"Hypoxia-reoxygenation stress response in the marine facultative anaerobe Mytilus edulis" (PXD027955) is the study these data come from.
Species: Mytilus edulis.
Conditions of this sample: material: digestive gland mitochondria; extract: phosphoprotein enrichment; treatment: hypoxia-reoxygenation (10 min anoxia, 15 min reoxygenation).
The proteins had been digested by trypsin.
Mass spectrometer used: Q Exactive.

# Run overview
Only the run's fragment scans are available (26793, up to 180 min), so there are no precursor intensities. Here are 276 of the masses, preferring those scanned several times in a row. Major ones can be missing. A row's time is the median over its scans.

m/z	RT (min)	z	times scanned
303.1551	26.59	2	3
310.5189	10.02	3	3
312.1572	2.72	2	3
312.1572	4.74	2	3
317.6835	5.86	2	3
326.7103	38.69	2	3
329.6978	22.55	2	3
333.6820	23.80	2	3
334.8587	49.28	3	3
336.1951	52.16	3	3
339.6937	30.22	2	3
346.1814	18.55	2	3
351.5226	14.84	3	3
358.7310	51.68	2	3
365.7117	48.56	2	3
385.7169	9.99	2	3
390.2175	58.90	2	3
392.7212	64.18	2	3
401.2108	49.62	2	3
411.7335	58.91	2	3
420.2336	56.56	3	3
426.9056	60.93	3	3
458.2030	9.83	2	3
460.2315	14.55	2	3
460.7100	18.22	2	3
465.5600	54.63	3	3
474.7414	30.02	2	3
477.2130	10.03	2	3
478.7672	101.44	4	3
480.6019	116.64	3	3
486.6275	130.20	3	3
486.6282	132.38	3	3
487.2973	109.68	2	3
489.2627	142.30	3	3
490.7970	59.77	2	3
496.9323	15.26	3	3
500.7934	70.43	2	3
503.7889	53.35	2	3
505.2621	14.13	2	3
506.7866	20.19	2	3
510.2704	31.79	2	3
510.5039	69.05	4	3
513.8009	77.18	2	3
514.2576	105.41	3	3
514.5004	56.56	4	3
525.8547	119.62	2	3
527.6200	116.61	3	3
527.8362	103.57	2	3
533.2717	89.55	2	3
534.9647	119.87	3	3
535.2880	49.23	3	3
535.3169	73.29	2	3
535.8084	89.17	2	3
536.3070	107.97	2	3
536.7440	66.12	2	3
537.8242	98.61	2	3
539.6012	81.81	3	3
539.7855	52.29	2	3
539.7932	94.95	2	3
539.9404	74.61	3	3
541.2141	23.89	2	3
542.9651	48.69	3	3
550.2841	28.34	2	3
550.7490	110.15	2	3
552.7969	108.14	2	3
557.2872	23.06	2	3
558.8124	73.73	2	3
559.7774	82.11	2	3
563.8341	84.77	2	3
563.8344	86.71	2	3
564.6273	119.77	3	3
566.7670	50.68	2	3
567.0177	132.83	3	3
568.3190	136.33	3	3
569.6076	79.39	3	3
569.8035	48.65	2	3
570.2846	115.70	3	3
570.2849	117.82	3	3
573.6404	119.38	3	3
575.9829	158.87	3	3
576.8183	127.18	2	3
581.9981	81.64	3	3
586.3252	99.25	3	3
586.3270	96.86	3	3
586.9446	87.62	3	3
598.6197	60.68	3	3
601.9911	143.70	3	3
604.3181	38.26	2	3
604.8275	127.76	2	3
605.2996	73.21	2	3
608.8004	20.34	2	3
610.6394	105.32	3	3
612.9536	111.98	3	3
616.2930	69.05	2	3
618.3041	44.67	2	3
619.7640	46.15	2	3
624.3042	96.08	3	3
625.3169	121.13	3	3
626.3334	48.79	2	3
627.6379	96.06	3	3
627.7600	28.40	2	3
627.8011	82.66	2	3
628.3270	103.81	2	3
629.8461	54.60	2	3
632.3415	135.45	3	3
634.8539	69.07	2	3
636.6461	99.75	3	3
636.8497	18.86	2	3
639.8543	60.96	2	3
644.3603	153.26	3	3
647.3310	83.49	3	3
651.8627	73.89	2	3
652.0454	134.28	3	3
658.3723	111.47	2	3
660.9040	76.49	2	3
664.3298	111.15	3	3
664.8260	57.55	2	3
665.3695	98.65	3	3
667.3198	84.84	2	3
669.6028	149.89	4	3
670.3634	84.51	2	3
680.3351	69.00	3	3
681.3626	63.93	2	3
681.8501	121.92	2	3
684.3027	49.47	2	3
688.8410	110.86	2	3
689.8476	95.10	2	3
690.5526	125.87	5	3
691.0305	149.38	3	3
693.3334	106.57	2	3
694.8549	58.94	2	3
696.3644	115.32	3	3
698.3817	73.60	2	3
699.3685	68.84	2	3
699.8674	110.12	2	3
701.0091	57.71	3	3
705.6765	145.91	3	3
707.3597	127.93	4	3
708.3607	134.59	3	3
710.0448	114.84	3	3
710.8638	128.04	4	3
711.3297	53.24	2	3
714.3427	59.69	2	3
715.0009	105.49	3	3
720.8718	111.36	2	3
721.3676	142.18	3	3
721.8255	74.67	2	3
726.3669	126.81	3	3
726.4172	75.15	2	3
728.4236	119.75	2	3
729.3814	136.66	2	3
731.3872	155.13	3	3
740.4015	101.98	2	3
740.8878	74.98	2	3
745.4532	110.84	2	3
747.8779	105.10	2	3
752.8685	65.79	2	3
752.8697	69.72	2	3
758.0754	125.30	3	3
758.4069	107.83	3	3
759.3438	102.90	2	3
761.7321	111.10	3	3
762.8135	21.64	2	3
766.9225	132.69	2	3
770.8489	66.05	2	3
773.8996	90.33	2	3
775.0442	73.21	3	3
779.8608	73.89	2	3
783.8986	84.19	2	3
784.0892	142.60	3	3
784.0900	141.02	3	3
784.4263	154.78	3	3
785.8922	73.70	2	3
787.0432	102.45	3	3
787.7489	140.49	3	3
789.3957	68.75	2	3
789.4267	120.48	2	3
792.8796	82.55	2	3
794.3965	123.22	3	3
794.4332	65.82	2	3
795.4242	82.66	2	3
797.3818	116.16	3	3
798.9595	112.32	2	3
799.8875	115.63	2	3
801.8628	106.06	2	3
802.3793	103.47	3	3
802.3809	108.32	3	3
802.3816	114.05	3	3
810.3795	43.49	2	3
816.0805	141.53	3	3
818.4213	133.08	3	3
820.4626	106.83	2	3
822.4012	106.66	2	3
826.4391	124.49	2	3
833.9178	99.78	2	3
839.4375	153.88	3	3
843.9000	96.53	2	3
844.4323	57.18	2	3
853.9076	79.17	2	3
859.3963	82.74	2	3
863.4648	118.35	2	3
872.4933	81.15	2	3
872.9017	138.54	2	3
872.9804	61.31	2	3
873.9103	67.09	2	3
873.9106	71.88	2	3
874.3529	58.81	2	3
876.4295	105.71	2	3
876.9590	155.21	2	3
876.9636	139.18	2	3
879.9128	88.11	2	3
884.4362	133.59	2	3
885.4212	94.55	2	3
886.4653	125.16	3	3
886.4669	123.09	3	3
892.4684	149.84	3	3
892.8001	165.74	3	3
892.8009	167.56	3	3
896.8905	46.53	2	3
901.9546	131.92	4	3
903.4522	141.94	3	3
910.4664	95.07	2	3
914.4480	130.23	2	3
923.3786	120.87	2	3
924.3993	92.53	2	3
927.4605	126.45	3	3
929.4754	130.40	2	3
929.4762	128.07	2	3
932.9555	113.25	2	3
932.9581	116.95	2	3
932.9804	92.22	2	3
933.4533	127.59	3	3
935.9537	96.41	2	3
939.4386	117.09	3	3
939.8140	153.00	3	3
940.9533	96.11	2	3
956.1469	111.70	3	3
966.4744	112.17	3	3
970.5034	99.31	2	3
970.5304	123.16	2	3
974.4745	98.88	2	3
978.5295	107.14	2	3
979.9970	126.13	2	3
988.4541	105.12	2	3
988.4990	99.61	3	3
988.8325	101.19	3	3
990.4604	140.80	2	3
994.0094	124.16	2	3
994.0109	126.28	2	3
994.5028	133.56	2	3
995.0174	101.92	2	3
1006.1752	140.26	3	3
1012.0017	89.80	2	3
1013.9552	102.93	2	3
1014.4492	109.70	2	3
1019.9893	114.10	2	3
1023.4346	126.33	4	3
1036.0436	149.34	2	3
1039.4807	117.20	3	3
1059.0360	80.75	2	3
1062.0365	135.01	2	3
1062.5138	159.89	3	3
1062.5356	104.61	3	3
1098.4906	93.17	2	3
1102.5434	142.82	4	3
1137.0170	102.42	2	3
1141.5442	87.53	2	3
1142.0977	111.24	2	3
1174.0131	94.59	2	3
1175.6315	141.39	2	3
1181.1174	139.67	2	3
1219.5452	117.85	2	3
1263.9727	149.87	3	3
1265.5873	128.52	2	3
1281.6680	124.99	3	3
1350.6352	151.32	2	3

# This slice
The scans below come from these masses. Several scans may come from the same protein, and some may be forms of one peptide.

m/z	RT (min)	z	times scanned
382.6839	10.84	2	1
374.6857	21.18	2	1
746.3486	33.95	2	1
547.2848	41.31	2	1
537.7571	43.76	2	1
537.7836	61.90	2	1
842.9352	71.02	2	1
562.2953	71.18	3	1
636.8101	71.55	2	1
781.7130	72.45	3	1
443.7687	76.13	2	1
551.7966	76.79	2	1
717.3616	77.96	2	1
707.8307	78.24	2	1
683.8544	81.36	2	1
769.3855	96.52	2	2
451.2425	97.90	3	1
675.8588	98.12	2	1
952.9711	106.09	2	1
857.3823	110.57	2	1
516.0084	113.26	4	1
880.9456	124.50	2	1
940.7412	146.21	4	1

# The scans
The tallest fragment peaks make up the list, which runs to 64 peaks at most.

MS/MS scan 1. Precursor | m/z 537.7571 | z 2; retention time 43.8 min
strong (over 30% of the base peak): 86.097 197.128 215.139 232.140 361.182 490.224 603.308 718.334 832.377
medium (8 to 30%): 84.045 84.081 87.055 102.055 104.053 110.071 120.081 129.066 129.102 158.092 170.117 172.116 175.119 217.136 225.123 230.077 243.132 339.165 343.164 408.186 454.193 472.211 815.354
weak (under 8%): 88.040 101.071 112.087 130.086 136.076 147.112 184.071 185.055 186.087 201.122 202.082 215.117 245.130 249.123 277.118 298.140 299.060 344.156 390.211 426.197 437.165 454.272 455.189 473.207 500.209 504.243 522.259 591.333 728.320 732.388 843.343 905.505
Peak labels:
175.119  y(1)+ +R
232.140  y(2)+ +G
361.182  y(3)+ +E
490.224  y(4)+ +E
603.308  y(5)+ +I
718.334  y(6)+ +D
832.377  y(7)+ +N
243.132  b(2)+ +EI
158.092  y(1)-NH3+
344.156  y(3)-NH3+
472.211  y(4)-H2O+
815.354  y(7)-NH3+
225.123  b(2)-H2O+
339.165  b(3)-H2O+
454.193  b(4)-H2O+
102.055  a(1)+
215.139  a(2)+
202.082  ND-CO internal
230.077  ND internal
84.045  immonium E-H2O
86.097  immonium L/I
87.055  immonium N
88.040  immonium D
112.087  immonium R-NH3
Top candidate: EINDIEEGR - 0.99
Source protein: Glycine cleavage system P protein (MEDL_18607, A0A8S3R8L1)

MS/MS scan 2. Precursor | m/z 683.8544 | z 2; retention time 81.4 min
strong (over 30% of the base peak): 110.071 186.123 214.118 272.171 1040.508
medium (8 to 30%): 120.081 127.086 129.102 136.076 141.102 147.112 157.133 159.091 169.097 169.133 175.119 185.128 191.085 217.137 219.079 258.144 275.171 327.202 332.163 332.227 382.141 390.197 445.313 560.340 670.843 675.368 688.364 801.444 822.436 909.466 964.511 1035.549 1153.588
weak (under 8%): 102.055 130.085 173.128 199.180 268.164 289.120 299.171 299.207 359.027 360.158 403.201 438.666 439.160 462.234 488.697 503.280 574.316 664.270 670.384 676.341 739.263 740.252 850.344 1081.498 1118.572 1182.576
Peak labels:
147.112  y(1)+ +K
275.171  y(2)+ +Q
390.197  y(3)+ +D
503.280  y(4)+ +I
574.316  y(5)+ +A
688.364  y(6)+ +N
801.444  y(7)+ +L
964.511  y(8)+ +Y
1035.549  y(9)+ +A
1182.576  y(10)+ +M[+15.9949]
185.128  b(2)+ +AI
332.163  b(3)+ +M[+15.9949]
403.201  b(4)+ +A
129.102  y(1)-H2O+
130.085  y(1)-NH3+
258.144  y(2)-NH3+
268.164  b(3)-CH4SO+
157.133  a(2)+
299.171  LNA internal
382.141  M[+15.9949]AY internal
462.234  AYLN internal
136.076  immonium Y
Top candidate: AIM[+15.9949]AYLNAIDQK - 0.99
Source protein: Glycine cleavage system P protein (MEDL_18607, A0A8S3R8L1)

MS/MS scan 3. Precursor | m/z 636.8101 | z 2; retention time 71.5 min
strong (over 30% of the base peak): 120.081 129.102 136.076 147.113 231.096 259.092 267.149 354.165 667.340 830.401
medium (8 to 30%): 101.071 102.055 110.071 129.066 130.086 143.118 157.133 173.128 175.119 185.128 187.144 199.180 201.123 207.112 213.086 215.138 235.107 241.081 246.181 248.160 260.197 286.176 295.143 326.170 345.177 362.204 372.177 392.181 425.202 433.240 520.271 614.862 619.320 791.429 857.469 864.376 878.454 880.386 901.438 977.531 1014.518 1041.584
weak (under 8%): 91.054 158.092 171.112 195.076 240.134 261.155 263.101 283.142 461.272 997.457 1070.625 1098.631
Peak labels:
147.113  y(1)+ +K
248.160  y(2)+ +T
362.204  y(3)+ +N
433.240  y(4)+ +A
520.271  y(5)+ +S
667.340  y(6)+ +F
830.401  y(7)+ +Y
901.438  y(8)+ +A
1014.518  y(9)+ +I
259.092  b(2)+ +EE
372.177  b(3)+ +I
129.102  y(1)-H2O+
130.086  y(1)-NH3+
345.177  y(3)-NH3+
241.081  b(2)-H2O+
354.165  b(3)-H2O+
425.202  b(4)-H2O+
102.055  a(1)+
231.096  a(2)+
157.133  IA-CO internal
185.128  IA internal
207.112  AY-CO internal
235.107  AY internal
120.081  immonium F
136.076  immonium Y
Top candidate: EEIAYFSANTK - 0.99
Source protein: Phosphoinositide phospholipase C (MEDL_67255, A0A8S3VD46)

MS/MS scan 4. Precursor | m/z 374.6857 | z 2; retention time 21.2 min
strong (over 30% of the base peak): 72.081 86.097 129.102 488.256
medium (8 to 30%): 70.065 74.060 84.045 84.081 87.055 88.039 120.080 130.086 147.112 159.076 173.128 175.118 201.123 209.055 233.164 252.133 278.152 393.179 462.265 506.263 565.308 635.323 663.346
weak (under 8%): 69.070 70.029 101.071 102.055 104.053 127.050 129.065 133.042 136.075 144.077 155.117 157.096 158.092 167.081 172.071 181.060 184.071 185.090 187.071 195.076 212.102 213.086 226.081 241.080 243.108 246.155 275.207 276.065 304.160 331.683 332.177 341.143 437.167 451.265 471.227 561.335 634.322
Peak labels:
147.112  y(1)+ +K
278.152  y(2)+ +M
393.179  y(3)+ +D
506.263  y(4)+ +I
634.322  y(6)+ +GA
172.071  b(2)+ +NG
243.108  b(3)+ +A
129.102  y(1)-H2O+
130.086  y(1)-NH3+
488.256  y(4)-H2O+
226.081  b(3)-NH3+
87.055  a(1)+
144.077  a(2)+
84.081  immonium K-NH3
86.097  immonium L/I
88.039  immonium D
104.053  immonium M
Top candidate: NGAIDMK - 0.99
Source protein: Glycine cleavage system P protein (MEDL_18607, A0A8S3R8L1)

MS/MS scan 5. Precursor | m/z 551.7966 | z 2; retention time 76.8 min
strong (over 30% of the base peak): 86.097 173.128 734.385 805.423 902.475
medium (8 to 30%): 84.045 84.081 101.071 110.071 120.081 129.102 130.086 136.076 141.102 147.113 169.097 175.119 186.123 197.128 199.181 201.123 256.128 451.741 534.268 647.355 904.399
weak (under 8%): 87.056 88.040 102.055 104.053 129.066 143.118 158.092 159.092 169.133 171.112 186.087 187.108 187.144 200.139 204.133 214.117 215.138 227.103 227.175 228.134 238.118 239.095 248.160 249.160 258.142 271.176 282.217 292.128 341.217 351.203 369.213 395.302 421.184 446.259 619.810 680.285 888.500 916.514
Peak labels:
175.119  y(1)+ +R
421.184  y(3)+ +MD
534.268  y(4)+ +L
647.355  y(5)+ +I
734.385  y(6)+ +S
805.423  y(7)+ +A
902.475  y(8)+ +P
451.741  y(8)++
201.123  b(2)+ +TV
369.213  b(4)+ +PA
158.092  y(1)-NH3+
351.203  b(4)-H2O+
173.128  a(2)+
341.217  a(4)+
141.102  PA-CO internal
169.097  PA internal
169.133  VP-CO internal
197.128  VP internal
199.181  IL-CO internal
227.175  IL internal
238.118  PAS-H2O internal
256.128  PAS internal
86.097  immonium L/I
88.040  immonium D
104.053  immonium M
Top candidate: TVPASILMDR - 0.90
Source protein: Glycine cleavage system P protein (MEDL_18607, A0A8S3R8L1)

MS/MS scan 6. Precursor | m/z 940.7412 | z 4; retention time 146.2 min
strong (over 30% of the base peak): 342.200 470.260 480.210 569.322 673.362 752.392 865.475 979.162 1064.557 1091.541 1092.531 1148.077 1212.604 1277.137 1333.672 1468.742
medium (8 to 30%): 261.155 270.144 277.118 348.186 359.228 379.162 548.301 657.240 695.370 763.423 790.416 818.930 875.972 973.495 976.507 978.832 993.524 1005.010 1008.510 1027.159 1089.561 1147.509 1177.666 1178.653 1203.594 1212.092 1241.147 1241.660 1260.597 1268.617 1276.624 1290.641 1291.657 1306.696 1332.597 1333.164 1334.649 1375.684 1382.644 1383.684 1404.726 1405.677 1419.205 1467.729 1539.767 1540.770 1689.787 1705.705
Peak labels:
763.423  y(6)+
673.362  y(12)++
790.416  y(14)++ +PH
818.930  y(15)++ +G
1091.541  y(19)++
1148.077  y(20)++ +I
1212.092  y(21)++ +Q
1276.624  y(22)++ +E
1333.164  y(23)++ +L
1383.684  y(24)++ +T
1419.205  y(25)++ +A
1467.729  y(26)++ +P
978.832  y(26)+++
1539.767  y(28)++ +GS
1064.557  y(29)+++ +I
342.200  b(3)+ +DLL
470.260  b(4)+ +Q
569.322  b(5)+ +V
1203.594  y(21)-NH3++
1333.672  b(25)-H2O++
270.144  PAT internal
979.162  y(26)+++ isotope
1212.604  y(21)++ isotope
Top candidate: DLLQVIGSPATLEQIC[+57.0215]E[+14.0157]EIGPHPTAAIESTPFRR - 0.20; DLLQVIGSPATLEQIC[+57.0215]EE[+14.0157]IGPHPTAAIESTPFRR - 0.20; anything else - 0.60
Source protein: Glycine cleavage system P protein (MEDL_18607, A0A8S3R8L1), if the peptide is right

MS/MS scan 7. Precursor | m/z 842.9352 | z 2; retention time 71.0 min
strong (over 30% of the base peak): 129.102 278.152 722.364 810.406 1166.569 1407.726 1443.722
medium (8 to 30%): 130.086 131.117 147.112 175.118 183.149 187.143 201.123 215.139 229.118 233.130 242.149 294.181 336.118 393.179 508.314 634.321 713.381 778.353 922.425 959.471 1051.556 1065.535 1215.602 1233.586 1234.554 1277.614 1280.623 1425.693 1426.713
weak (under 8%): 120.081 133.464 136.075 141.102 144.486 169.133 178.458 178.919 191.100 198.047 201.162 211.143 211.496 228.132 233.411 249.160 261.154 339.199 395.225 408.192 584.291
Compared with scan 4, the neutral mass is about 936.50 Da heavier. Shared peaks include that scan's y(1)+, y(2)+, y(3)+ and y(6)+.
Peak labels:
147.112  y(1)+ +K
278.152  y(2)+ +M
393.179  y(3)+ +D
634.321  y(6)+ +GAI
1233.586  y(11)+
1443.722  y(13)+ +PI
722.364  y(13)++
242.149  b(2)+ +IQ
339.199  b(3)+ +P
1051.556  b(9)+
1407.726  b(13)+
129.102  y(1)-H2O+
130.086  y(1)-NH3+
183.149  PI-CO internal
201.123  ID-CO internal
211.143  PI internal
228.132  IN internal
229.118  ID internal
Top candidate: IQPINVDRN[+0.9840]GAIDMK - 0.98
Source protein: Glycine cleavage system P protein (MEDL_18607, A0A8S3R8L1)

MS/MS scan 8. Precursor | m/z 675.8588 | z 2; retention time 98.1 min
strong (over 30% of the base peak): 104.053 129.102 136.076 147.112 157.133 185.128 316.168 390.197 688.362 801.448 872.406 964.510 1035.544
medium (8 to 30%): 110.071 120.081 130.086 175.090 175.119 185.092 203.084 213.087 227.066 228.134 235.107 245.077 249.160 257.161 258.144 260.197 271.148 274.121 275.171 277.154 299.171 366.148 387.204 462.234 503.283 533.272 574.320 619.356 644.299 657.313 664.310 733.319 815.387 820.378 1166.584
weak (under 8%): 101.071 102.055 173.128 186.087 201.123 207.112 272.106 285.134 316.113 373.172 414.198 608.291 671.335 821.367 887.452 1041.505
Relative to scan 2, this peptide measures about 15.99 Da lighter. Shared peaks include that scan's y(2)+, y(3)+, y(4)+, y(5)+, y(6)+, y(7)+, y(8)+ and y(9)+. Shifted by that mass: scan 2's b(3)+ to 316.168, b(4)+ to 387.204, y(10)+ to 1166.584.
Peak labels:
147.112  y(1)+ +K
275.171  y(2)+ +Q
390.197  y(3)+ +D
503.283  y(4)+ +I
574.320  y(5)+ +A
688.362  y(6)+ +N
801.448  y(7)+ +L
964.510  y(8)+ +Y
1035.544  y(9)+ +A
1166.584  y(10)+ +M
185.128  b(2)+ +AI
316.168  b(3)+ +M
387.204  b(4)+ +A
129.102  y(1)-H2O+
130.086  y(1)-NH3+
257.161  y(2)-H2O+
258.144  y(2)-NH3+
373.172  y(3)-NH3+
671.335  y(6)-NH3+
157.133  a(2)+
175.090  MA-CO internal
186.087  NA internal
203.084  MA internal
207.112  AY-CO internal
228.134  LN internal
235.107  AY internal
249.160  YL-CO internal
277.154  YL internal
299.171  LNA internal
366.148  MAY internal
414.198  NAID internal
462.234  AYLN internal
101.071  immonium Q
104.053  immonium M
136.076  immonium Y
Top candidate: AIMAYLNAIDQK - 0.99
Source protein: Glycine cleavage system P protein (MEDL_18607, A0A8S3R8L1)

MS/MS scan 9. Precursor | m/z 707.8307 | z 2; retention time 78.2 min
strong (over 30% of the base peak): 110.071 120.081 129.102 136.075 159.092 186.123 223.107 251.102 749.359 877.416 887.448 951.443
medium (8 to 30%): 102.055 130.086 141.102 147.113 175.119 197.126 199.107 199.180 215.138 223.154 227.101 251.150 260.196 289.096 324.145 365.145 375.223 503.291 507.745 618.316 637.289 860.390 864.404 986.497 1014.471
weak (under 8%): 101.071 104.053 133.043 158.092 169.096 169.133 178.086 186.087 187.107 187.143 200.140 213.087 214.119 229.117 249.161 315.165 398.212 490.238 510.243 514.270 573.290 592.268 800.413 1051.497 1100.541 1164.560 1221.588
Peak labels:
175.119  y(1)+ +R
503.291  y(4)+ +LTN
618.316  y(5)+ +D
749.359  y(6)+ +M
877.416  y(7)+ +Q
1014.471  y(8)+ +H
507.745  y(8)++
158.092  y(1)-NH3+
860.390  y(7)-NH3+
592.268  y(9)-NH3++
187.107  a(2)+
101.071  immonium Q
104.053  immonium M
110.071  immonium H
159.092  immonium W
Top candidate: VDWHQMDLTNR - 0.99
Source protein: Glycine cleavage system P protein (MEDL_18607, A0A8S3R8L1)

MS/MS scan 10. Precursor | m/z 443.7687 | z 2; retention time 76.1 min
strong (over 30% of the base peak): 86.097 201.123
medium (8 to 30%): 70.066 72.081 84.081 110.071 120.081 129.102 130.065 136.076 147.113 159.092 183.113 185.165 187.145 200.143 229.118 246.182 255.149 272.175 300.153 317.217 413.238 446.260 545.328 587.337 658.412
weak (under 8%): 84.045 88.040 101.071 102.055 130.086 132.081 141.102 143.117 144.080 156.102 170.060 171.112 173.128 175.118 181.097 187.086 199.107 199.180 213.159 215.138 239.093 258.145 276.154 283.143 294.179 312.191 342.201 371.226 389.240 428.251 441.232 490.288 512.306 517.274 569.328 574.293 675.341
Peak labels:
147.113  y(1)+ +K
246.182  y(2)+ +V
317.217  y(3)+ +A
446.260  y(4)+ +E
545.328  y(5)+ +V
658.412  y(6)+ +L
229.118  b(2)+ +DL
342.201  b(3)+ +L
129.102  y(1)-H2O+
130.086  y(1)-NH3+
428.251  y(4)-H2O+
88.040  a(1)+
201.123  a(2)+
143.117  AV-CO internal
171.112  AV internal
185.165  LV-CO internal
213.159  LV internal
300.153  VEA internal
413.238  LVEA internal
72.081  immonium V
84.045  immonium E-H2O
84.081  immonium K-NH3
86.097  immonium L/I
102.055  immonium E
Top candidate: DLLVEAVK - 0.90
Source protein: Ubiquinone biosynthesis monooxygenase COQ6, mitochondrial (MEDL_843, A0A8S3PNP3)

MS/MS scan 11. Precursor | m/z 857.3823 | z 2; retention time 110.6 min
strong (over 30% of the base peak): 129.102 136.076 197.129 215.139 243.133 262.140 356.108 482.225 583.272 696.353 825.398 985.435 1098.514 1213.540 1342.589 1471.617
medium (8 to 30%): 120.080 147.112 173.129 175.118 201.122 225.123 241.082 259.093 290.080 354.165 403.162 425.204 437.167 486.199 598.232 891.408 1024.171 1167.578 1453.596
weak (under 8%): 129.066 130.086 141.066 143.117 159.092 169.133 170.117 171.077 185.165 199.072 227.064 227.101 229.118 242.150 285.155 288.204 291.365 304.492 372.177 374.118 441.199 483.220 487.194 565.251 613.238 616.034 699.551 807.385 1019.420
Peak labels:
147.112  y(1)+ +K
262.140  y(2)+ +D
425.204  y(3)+ +Y
482.225  y(4)+ +G
583.272  y(5)+ +T
696.353  y(6)+ +I
825.398  y(7)+ +E
985.435  y(8)+ +C[+57.0215]
1098.514  y(9)+ +L
1213.540  y(10)+ +D
1342.589  y(11)+ +E
1471.617  y(12)+ +E
243.133  b(2)+ +EL
372.177  b(3)+ +E
129.102  y(1)-H2O+
130.086  y(1)-NH3+
807.385  y(7)-H2O+
225.123  b(2)-H2O+
354.165  b(3)-H2O+
598.232  b(5)-H2O+
215.139  a(2)+
201.122  DL-CO internal
229.118  DL internal
241.082  EE-H2O internal
259.093  EE internal
290.080  C[+57.0215]E internal
356.108  EED-H2O internal
374.118  EED internal
403.162  LC[+57.0215]E internal
437.167  TGYD internal
136.076  immonium Y
Top candidate: ELEEDLC[+57.0215]EITGYDK - 0.99
Source protein: Glycine cleavage system P protein (MEDL_18607, A0A8S3R8L1)

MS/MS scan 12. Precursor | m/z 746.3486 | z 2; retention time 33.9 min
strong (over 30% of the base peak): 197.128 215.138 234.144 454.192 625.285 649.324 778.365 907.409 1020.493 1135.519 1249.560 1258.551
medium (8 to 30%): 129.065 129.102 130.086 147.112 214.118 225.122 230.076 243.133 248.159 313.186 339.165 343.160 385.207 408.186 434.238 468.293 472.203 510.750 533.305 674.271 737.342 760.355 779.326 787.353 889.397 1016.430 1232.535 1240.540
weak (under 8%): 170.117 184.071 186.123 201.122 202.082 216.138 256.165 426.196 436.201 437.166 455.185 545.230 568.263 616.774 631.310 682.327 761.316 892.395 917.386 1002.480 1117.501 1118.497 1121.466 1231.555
Relative to scan 1, the neutral mass is about 417.18 Da heavier. The peaks in common include that scan's b(2)+. Moved by the same mass: that scan's y(2)+ to 649.324 (y(6)+ here), y(3)+ to 778.365 (y(7)+ here), y(4)+ to 907.409 (y(8)+ here), y(5)+ to 1020.493 (y(9)+ here), y(6)+ to 1135.519 (y(10)+ here).
Peak labels:
147.112  y(1)+ +K
234.144  y(2)+ +S
436.201  y(4)+ +SD
649.324  y(6)+ +GR
778.365  y(7)+ +E
907.409  y(8)+ +E
1020.493  y(9)+ +I
510.750  y(9)++
1135.519  y(10)+ +D
568.263  y(10)++
1249.560  y(11)+ +N
625.285  y(11)++
243.133  b(2)+ +EI
472.203  b(4)+ +ND
1258.551  b(11)+
129.102  y(1)-H2O+
130.086  y(1)-NH3+
631.310  y(6)-H2O+
760.355  y(7)-H2O+
889.397  y(8)-H2O+
1002.480  y(9)-H2O+
1117.501  y(10)-H2O+
1118.497  y(10)-NH3+
1231.555  y(11)-H2O+
1232.535  y(11)-NH3+
616.774  y(11)-NH3++
225.122  b(2)-H2O+
339.165  b(3)-H2O+
454.192  b(4)-H2O+
1240.540  b(11)-H2O+
215.138  a(2)+
737.342  p-H2O++
202.082  ND-CO internal
230.076  ND internal
343.160  IND internal
Top candidate: EINDIEEGRSDSK - 0.99
Source protein: Glycine cleavage system P protein (MEDL_18607, A0A8S3R8L1)

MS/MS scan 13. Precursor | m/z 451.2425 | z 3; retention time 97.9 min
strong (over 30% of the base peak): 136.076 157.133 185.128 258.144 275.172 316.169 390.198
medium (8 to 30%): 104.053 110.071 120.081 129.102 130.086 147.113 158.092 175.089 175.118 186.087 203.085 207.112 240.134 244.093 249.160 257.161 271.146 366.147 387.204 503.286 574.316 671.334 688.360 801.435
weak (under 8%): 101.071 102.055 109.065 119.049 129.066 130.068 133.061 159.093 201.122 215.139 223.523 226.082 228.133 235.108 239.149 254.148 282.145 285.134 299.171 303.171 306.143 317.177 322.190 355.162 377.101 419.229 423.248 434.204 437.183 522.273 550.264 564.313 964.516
Peak labels:
147.113  y(1)+ +K
275.172  y(2)+ +Q
390.198  y(3)+ +D
503.286  y(4)+ +I
574.316  y(5)+ +A
688.360  y(6)+ +N
801.435  y(7)+ +L
964.516  y(8)+ +Y
185.128  b(2)+ +AI
316.169  b(3)+ +M
387.204  b(4)+ +A
550.264  b(5)+ +Y
129.102  y(1)-H2O+
130.086  y(1)-NH3+
257.161  y(2)-H2O+
258.144  y(2)-NH3+
671.334  y(6)-NH3+
157.133  a(2)+
522.273  a(5)+
158.092  NA-CO internal
175.089  MA-CO internal
186.087  NA internal
203.085  MA internal
207.112  AY-CO internal
228.133  LN internal
235.108  AY internal
244.093  DQ internal
299.171  LNA internal
366.147  MAY internal
101.071  immonium Q
104.053  immonium M
136.076  immonium Y
Top candidate: AIMAYLNAIDQK isolated at M+1 - 0.99
Source protein: Glycine cleavage system P protein (MEDL_18607, A0A8S3R8L1)

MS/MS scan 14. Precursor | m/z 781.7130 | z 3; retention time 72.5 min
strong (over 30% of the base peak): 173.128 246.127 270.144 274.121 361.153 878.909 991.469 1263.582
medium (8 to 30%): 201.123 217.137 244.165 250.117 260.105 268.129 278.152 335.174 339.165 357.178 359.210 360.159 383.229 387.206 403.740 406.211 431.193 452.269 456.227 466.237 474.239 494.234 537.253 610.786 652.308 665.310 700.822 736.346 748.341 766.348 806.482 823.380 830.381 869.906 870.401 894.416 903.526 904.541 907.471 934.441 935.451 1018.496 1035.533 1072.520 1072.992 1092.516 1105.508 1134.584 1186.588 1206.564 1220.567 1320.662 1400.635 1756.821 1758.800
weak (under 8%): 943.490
Peak labels:
278.152  y(2)+ +MK
335.174  y(3)+ +G
406.211  y(4)+ +A
537.253  y(5)+ +M
665.310  y(6)+ +Q
736.346  y(7)+ +A
823.380  y(8)+ +S
894.416  y(9)+ +A
991.469  y(10)+ +P
1105.508  y(11)+ +N
1206.564  y(12)+ +T
1263.582  y(13)+ +G
1400.635  y(14)+ +H
700.822  y(14)++
830.381  y(17)++ +TSA
1756.821  y(18)+ +P
878.909  y(18)++
935.451  y(19)++ +I
201.123  b(2)+ +TV
361.153  b(3)+ +C[+57.0215]
474.239  b(4)+ +L
943.490  b(9)+
869.906  y(18)-H2O++
870.401  y(18)-NH3++
456.227  b(4)-H2O+
173.128  a(2)+
246.127  C[+57.0215]L-CO internal
260.105  VC[+57.0215] internal
274.121  C[+57.0215]L internal
357.178  PTSA internal
387.206  C[+57.0215]LI internal
494.234  PTSAH internal
Top candidate: TVC[+57.0215]LIPTSAHGTNPASAQMAGMK - 0.99
Source protein: Glycine cleavage system P protein (MEDL_18607, A0A8S3R8L1)

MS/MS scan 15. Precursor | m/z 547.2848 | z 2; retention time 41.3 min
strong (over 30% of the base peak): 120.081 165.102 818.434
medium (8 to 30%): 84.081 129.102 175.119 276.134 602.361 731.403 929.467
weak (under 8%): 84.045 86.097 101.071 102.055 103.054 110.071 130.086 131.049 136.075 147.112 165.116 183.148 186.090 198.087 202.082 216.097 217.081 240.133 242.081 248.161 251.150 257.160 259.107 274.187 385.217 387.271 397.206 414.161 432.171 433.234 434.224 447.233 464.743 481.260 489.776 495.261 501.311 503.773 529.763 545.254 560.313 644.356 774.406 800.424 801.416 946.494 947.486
Peak labels:
175.119  y(1)+ +R
274.187  y(2)+ +V
387.271  y(3)+ +I
501.311  y(4)+ +N
602.361  y(5)+ +T
731.403  y(6)+ +E
818.434  y(7)+ +S
946.494  y(8)+ +Q
276.134  b(2)+ +FQ
257.160  y(2)-NH3+
800.424  y(7)-H2O+
801.416  y(7)-NH3+
929.467  y(8)-NH3+
464.743  y(8)-H2O++
259.107  b(2)-NH3+
198.087  QS-H2O internal
216.097  QS internal
217.081  SE internal
432.171  SETN internal
84.045  immonium E-H2O
86.097  immonium L/I
101.071  immonium Q
102.055  immonium E
120.081  immonium F
Top candidate: FQSETNIVR - 0.99
Source protein: Glycine cleavage system P protein (MEDL_18607, A0A8S3R8L1)

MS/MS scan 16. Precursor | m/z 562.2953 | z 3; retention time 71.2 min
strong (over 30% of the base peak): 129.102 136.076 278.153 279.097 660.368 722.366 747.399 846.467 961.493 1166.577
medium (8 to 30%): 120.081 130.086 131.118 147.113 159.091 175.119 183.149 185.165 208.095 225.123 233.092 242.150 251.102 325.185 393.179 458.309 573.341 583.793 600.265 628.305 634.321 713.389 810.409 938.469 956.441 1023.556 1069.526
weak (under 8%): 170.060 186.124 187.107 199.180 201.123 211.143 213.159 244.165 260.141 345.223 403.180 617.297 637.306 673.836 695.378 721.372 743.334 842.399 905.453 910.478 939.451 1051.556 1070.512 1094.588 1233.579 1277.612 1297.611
The same neutral mass as scan 7, in a different charge state and at about the same time. The peaks in common include scan 7's b(2)+, b(9)+, y(1)+, y(2)+, y(3)+, y(6)+, y(11)+ and y(13)++.
Peak labels:
147.113  y(1)+ +K
278.153  y(2)+ +M
393.179  y(3)+ +D
634.321  y(6)+ +GAI
905.453  y(8)+ +RN[+0.9840]
1233.579  y(11)+ +NVD
617.297  y(11)++
673.836  y(12)++ +I
722.366  y(13)++ +P
242.150  b(2)+ +IQ
1051.556  b(9)+
129.102  y(1)-H2O+
130.086  y(1)-NH3+
260.141  y(2)-H2O+
225.123  b(2)-NH3+
1023.556  a(9)+
Top candidate: IQPINVDRN[+0.9840]GAIDMK - 0.98
Source protein: Glycine cleavage system P protein (MEDL_18607, A0A8S3R8L1)

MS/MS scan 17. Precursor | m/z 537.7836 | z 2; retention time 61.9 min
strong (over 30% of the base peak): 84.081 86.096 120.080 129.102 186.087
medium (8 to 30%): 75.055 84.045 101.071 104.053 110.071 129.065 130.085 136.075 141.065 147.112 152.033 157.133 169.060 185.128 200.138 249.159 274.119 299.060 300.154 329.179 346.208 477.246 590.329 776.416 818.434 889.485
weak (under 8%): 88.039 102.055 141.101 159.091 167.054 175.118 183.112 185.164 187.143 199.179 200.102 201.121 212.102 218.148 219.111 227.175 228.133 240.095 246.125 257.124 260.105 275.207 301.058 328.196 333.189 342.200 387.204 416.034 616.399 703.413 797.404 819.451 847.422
Peak labels:
147.112  y(1)+ +K
218.148  y(2)+ +A
346.208  y(3)+ +Q
477.246  y(4)+ +M
590.329  y(5)+ +L
703.413  y(6)+ +L
818.434  y(7)+ +D
889.485  y(8)+ +A
186.087  b(2)+ +GQ
257.124  b(3)+ +A
129.102  y(1)-H2O+
130.085  y(1)-NH3+
200.138  y(2)-H2O+
201.121  y(2)-NH3+
328.196  y(3)-H2O+
329.179  y(3)-NH3+
169.060  b(2)-NH3+
240.095  b(3)-NH3+
199.179  LL-CO internal
200.102  QA internal
227.175  LL internal
260.105  MQ internal
300.154  ADL internal
342.200  DLL internal
84.045  immonium Q-NH3
84.081  immonium K-NH3
86.096  immonium L/I
88.039  immonium D
101.071  immonium Q
104.053  immonium M
Top candidate: GQADLLMQAK - 0.99
Source protein: Phosphoinositide phospholipase C (MEDL_67255, A0A8S3VD46)

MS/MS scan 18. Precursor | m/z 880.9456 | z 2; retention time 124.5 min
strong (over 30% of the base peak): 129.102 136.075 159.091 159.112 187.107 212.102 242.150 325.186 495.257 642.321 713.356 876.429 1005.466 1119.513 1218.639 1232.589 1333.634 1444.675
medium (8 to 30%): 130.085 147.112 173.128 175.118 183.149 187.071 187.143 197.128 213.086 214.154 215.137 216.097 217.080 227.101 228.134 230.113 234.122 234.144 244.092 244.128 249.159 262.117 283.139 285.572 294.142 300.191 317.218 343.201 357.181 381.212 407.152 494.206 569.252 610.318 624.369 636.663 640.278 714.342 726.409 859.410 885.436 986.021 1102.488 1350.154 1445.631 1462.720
Peak labels:
147.112  y(1)+ +K
234.144  y(2)+ +S
381.212  y(3)+ +F
495.257  y(4)+ +N
642.321  y(5)+ +F
713.356  y(6)+ +A
876.429  y(7)+ +Y
1005.466  y(8)+ +E
1119.513  y(9)+ +N
1232.589  y(10)+ +I
1333.634  y(11)+ +T
187.107  b(2)+ +SV
300.191  b(3)+ +I
129.102  y(1)-H2O+
130.085  y(1)-NH3+
1102.488  y(9)-NH3+
1444.675  y(12)-NH3+
624.369  b(6)-H2O+
159.112  a(2)+
187.143  TI-CO internal
197.128  TI-H2O internal
212.102  QT-H2O internal
214.154  IQ-CO internal
215.137  TI internal
216.097  NE-CO internal
228.134  IN internal
230.113  QT internal
234.122  FN-CO internal
242.150  IQ internal
244.092  NE internal
262.117  FN internal
407.152  NEY internal
136.075  immonium Y
Top candidate: SVIQTINEYAFNFSK - 0.99
Source protein: Phosphoinositide phospholipase C (MEDL_67255, A0A8S3VD46)

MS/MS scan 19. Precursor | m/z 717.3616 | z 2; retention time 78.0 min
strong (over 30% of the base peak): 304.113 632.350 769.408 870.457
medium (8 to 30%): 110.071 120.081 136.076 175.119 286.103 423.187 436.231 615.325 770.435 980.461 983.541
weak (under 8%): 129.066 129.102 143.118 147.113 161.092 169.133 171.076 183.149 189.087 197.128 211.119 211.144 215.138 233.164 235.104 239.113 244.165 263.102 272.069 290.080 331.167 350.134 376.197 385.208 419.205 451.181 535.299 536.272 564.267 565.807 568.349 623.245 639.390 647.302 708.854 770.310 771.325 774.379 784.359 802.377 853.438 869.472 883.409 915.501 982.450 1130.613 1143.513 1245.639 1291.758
Peak labels:
175.119  y(1)+ +R
436.231  y(3)+ +FN
535.299  y(4)+ +V
632.350  y(5)+ +P
769.408  y(6)+ +H
385.208  y(6)++
870.457  y(7)+ +T
983.541  y(8)+ +L
1130.613  y(9)+ +F
565.807  y(9)++
1245.639  y(10)+ +D
189.087  b(2)+ +TS
304.113  b(3)+ +D
451.181  b(4)+ +F
564.267  b(5)+ +L
802.377  b(7)+ +TH
419.205  y(3)-NH3+
615.325  y(5)-NH3+
853.438  y(7)-NH3+
171.076  b(2)-H2O+
286.103  b(3)-H2O+
647.302  b(6)-H2O+
784.359  b(7)-H2O+
161.092  a(2)+
423.187  a(4)+
536.272  a(5)+
774.379  a(7)+
708.854  p-NH3++
169.133  PV-CO internal
197.128  PV internal
211.119  TH-CO internal
215.138  LT internal
239.113  TH internal
263.102  DF internal
350.134  SDF internal
110.071  immonium H
120.081  immonium F
Top candidate: TSDFLTHPVFNR - 0.99
Source protein: Glycine cleavage system P protein (MEDL_18607, A0A8S3R8L1)

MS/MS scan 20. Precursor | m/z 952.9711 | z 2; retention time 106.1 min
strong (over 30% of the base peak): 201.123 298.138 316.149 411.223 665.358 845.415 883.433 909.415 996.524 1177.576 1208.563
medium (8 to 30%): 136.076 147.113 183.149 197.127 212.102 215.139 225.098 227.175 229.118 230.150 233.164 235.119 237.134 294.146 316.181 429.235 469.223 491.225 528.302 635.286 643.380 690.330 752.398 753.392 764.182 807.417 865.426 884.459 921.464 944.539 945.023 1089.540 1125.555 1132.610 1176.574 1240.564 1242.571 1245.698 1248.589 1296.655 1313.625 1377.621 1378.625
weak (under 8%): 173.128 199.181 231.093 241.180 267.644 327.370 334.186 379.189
Peak labels:
147.113  y(1)+ +K
294.146  y(2)+ +M[+15.9949]
909.415  y(8)+
1240.564  y(11)+ +SMI
1377.621  y(12)+ +H
229.118  b(2)+ +DL
316.149  b(3)+ +S
429.235  b(4)+ +L
528.302  b(5)+ +V
665.358  b(6)+ +H
752.398  b(7)+ +S
883.433  b(8)+ +M
996.524  b(9)+ +I
230.150  y(2)-CH4SO+
491.225  y(4)-CH4SO+
845.415  y(8)-CH4SO+
1089.540  y(10)-CH4SO+
1176.574  y(11)-CH4SO+
1313.625  y(12)-CH4SO+
298.138  b(3)-H2O+
411.223  b(4)-H2O+
865.426  b(8)-H2O+
201.123  a(2)+
225.098  HS internal
237.134  VH internal
469.223  HSMI internal
1177.576  y(11)-CH4SO+ isotope
Top candidate: DLSLVHSMIPLGSC[+57.0215]TM[+15.9949]K - 0.99
Source protein: Glycine cleavage system P protein (MEDL_18607, A0A8S3R8L1)

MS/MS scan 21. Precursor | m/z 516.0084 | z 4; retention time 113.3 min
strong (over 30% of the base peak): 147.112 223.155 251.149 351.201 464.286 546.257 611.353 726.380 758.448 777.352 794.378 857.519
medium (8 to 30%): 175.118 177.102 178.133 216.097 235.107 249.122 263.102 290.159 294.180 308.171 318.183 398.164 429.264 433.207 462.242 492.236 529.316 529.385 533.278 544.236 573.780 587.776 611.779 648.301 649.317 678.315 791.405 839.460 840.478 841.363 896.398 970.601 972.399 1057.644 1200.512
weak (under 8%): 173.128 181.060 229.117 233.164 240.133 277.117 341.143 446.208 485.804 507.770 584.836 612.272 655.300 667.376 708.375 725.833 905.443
Peak labels:
147.112  y(1)+ +K
294.180  y(2)+ +F
351.201  y(3)+ +G
464.286  y(4)+ +L
611.353  y(5)+ +F
726.380  y(6)+ +D
839.460  y(7)+ +L
251.149  b(2)+ +HI
308.171  b(3)+ +G
462.242  b(5)+ +PG
533.278  b(6)+ +A
648.301  b(7)+ +D
777.352  b(8)+ +E
905.443  b(9)+ +K
546.257  b(11)++ +GE
611.779  b(12)++ +M
725.833  b(14)++ +LD
708.375  y(6)-H2O+
290.159  b(3)-H2O+
223.155  a(2)+
229.117  LD internal
235.107  DF-CO internal
263.102  DF internal
341.143  PGAD internal
433.207  DFLG internal
446.208  KGEM internal
Top candidate: HIGPGADEKGEMLDFLGFK - 0.99
Source protein: Glycine cleavage system P protein (MEDL_18607, A0A8S3R8L1)

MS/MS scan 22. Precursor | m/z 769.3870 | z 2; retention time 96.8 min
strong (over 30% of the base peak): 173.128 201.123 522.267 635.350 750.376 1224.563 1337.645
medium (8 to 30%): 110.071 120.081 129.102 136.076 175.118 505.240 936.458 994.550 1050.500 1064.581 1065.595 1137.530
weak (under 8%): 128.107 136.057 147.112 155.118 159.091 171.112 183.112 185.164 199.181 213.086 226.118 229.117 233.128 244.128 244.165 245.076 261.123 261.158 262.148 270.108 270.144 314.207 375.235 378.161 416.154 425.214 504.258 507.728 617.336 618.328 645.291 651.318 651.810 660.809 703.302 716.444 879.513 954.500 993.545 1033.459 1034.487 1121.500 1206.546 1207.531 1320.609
Peak labels:
175.118  y(1)+ +R
262.148  y(2)+ +S
425.214  y(3)+ +Y
522.267  y(4)+ +P
635.350  y(5)+ +L
750.376  y(6)+ +D
936.458  y(7)+ +W
1050.500  y(8)+ +N
1137.530  y(9)+ +S
1224.563  y(10)+ +S
1337.645  y(11)+ +I
201.123  b(2)+ +TV
314.207  b(3)+ +I
504.258  y(4)-H2O+
505.240  y(4)-NH3+
617.336  y(5)-H2O+
618.328  y(5)-NH3+
1206.546  y(10)-H2O+
1207.531  y(10)-NH3+
1320.609  y(11)-NH3+
660.809  y(11)-NH3++
183.112  b(2)-H2O+
173.128  a(2)+
229.117  DL internal
233.128  PY-CO internal
261.123  PY internal
416.154  NWD internal
136.076  immonium Y
159.091  immonium W
Top candidate: TVISSNWDLPYSR - 0.99
Source protein: Glycine cleavage system P protein (MEDL_18607, A0A8S3R8L1)

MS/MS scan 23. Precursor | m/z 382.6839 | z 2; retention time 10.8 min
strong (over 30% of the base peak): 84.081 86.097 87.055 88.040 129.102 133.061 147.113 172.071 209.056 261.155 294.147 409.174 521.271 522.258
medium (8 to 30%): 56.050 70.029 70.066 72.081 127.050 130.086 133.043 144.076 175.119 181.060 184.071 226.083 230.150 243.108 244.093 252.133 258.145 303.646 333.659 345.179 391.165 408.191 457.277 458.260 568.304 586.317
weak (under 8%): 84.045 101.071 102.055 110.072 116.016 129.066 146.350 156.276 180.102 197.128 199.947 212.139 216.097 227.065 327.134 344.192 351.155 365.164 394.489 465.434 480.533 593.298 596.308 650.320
Compared with scan 4, this peptide measures about 16.00 Da heavier. The peaks in common include that scan's b(2)+, b(3)+ and y(1)+. Shifted by that mass: that scan's y(2)+ to 294.147, y(3)+ to 409.174, y(4)+ to 522.258, y(6)+ to 650.320.
Peak labels:
147.113  y(1)+ +K
294.147  y(2)+ +M[+15.9949]
409.174  y(3)+ +D
522.258  y(4)+ +I
593.298  y(5)+ +A
650.320  y(6)+ +G
172.071  b(2)+ +NG
243.108  b(3)+ +A
129.102  y(1)-H2O+
130.086  y(1)-NH3+
230.150  y(2)-CH4SO+
345.179  y(3)-CH4SO+
391.165  y(3)-H2O+
458.260  y(4)-CH4SO+
586.317  y(6)-CH4SO+
226.083  b(3)-NH3+
87.055  a(1)+
144.076  a(2)+
84.081  immonium K-NH3
86.097  immonium L/I
88.040  immonium D
Top candidate: NGAIDM[+15.9949]K - 0.99
Source protein: Glycine cleavage system P protein (MEDL_18607, A0A8S3R8L1)

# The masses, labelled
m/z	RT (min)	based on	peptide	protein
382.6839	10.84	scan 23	NGAIDM[+15.9949]K	Glycine cleavage system P protein (A0A8S3R8L1)
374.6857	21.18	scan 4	NGAIDMK	Glycine cleavage system P protein (A0A8S3R8L1)
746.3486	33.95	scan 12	EINDIEEGRSDSK	Glycine cleavage system P protein (A0A8S3R8L1)
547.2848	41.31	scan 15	FQSETNIVR	Glycine cleavage system P protein (A0A8S3R8L1)
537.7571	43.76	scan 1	EINDIEEGR	Glycine cleavage system P protein (A0A8S3R8L1)
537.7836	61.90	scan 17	GQADLLMQAK	Phosphoinositide phospholipase C (A0A8S3VD46)
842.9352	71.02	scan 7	IQPINVDRN[+0.9840]GAIDMK	Glycine cleavage system P protein (A0A8S3R8L1)
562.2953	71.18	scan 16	IQPINVDRN[+0.9840]GAIDMK	Glycine cleavage system P protein (A0A8S3R8L1)
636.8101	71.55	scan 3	EEIAYFSANTK	Phosphoinositide phospholipase C (A0A8S3VD46)
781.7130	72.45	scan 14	TVC[+57.0215]LIPTSAHGTNPASAQMAGMK	Glycine cleavage system P protein (A0A8S3R8L1)
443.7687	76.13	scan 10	DLLVEAVK	Ubiquinone biosynthesis monooxygenase COQ6, mitochondrial (A0A8S3PNP3)
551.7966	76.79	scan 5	TVPASILMDR	Glycine cleavage system P protein (A0A8S3R8L1)
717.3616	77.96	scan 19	TSDFLTHPVFNR	Glycine cleavage system P protein (A0A8S3R8L1)
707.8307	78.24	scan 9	VDWHQMDLTNR	Glycine cleavage system P protein (A0A8S3R8L1)
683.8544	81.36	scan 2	AIM[+15.9949]AYLNAIDQK	Glycine cleavage system P protein (A0A8S3R8L1)
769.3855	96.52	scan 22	TVISSNWDLPYSR	Glycine cleavage system P protein (A0A8S3R8L1)
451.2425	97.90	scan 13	AIMAYLNAIDQK isolated at M+1	Glycine cleavage system P protein (A0A8S3R8L1)
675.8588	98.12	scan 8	AIMAYLNAIDQK	Glycine cleavage system P protein (A0A8S3R8L1)
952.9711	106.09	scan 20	DLSLVHSMIPLGSC[+57.0215]TM[+15.9949]K	Glycine cleavage system P protein (A0A8S3R8L1)
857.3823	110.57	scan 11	ELEEDLC[+57.0215]EITGYDK	Glycine cleavage system P protein (A0A8S3R8L1)
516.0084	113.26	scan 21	HIGPGADEKGEMLDFLGFK	Glycine cleavage system P protein (A0A8S3R8L1)
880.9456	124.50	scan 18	SVIQTINEYAFNFSK	Phosphoinositide phospholipase C (A0A8S3VD46)
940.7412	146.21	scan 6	DLLQVIGSPATLEQIC[+57.0215]E[+14.0157]EIGPHPTAAIESTPFRR (only a guess)	Glycine cleavage system P protein (A0A8S3R8L1), if the peptide is right

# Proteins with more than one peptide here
- Scans 1, 2, 4, 5, 7, 8, 9, 11, 12, 13, 14, 15, 16, 19, 20, 21, 22 and 23: 14 peptides of Glycine cleavage system P protein (MEDL_18607, A0A8S3R8L1). These scans cover residues 49-67, 76-85, 229-239, 499-519, 528-544, 580-593, 611-622, 625-662, 878-890 and 903-915 of its 973 residues. Scan 6 may belong here too.
- Scans 3, 17 and 18: 3 peptides of Phosphoinositide phospholipase C (MEDL_67255, A0A8S3VD46). These scans cover residues 226-240, 462-472 and 796-805 of its 981 residues.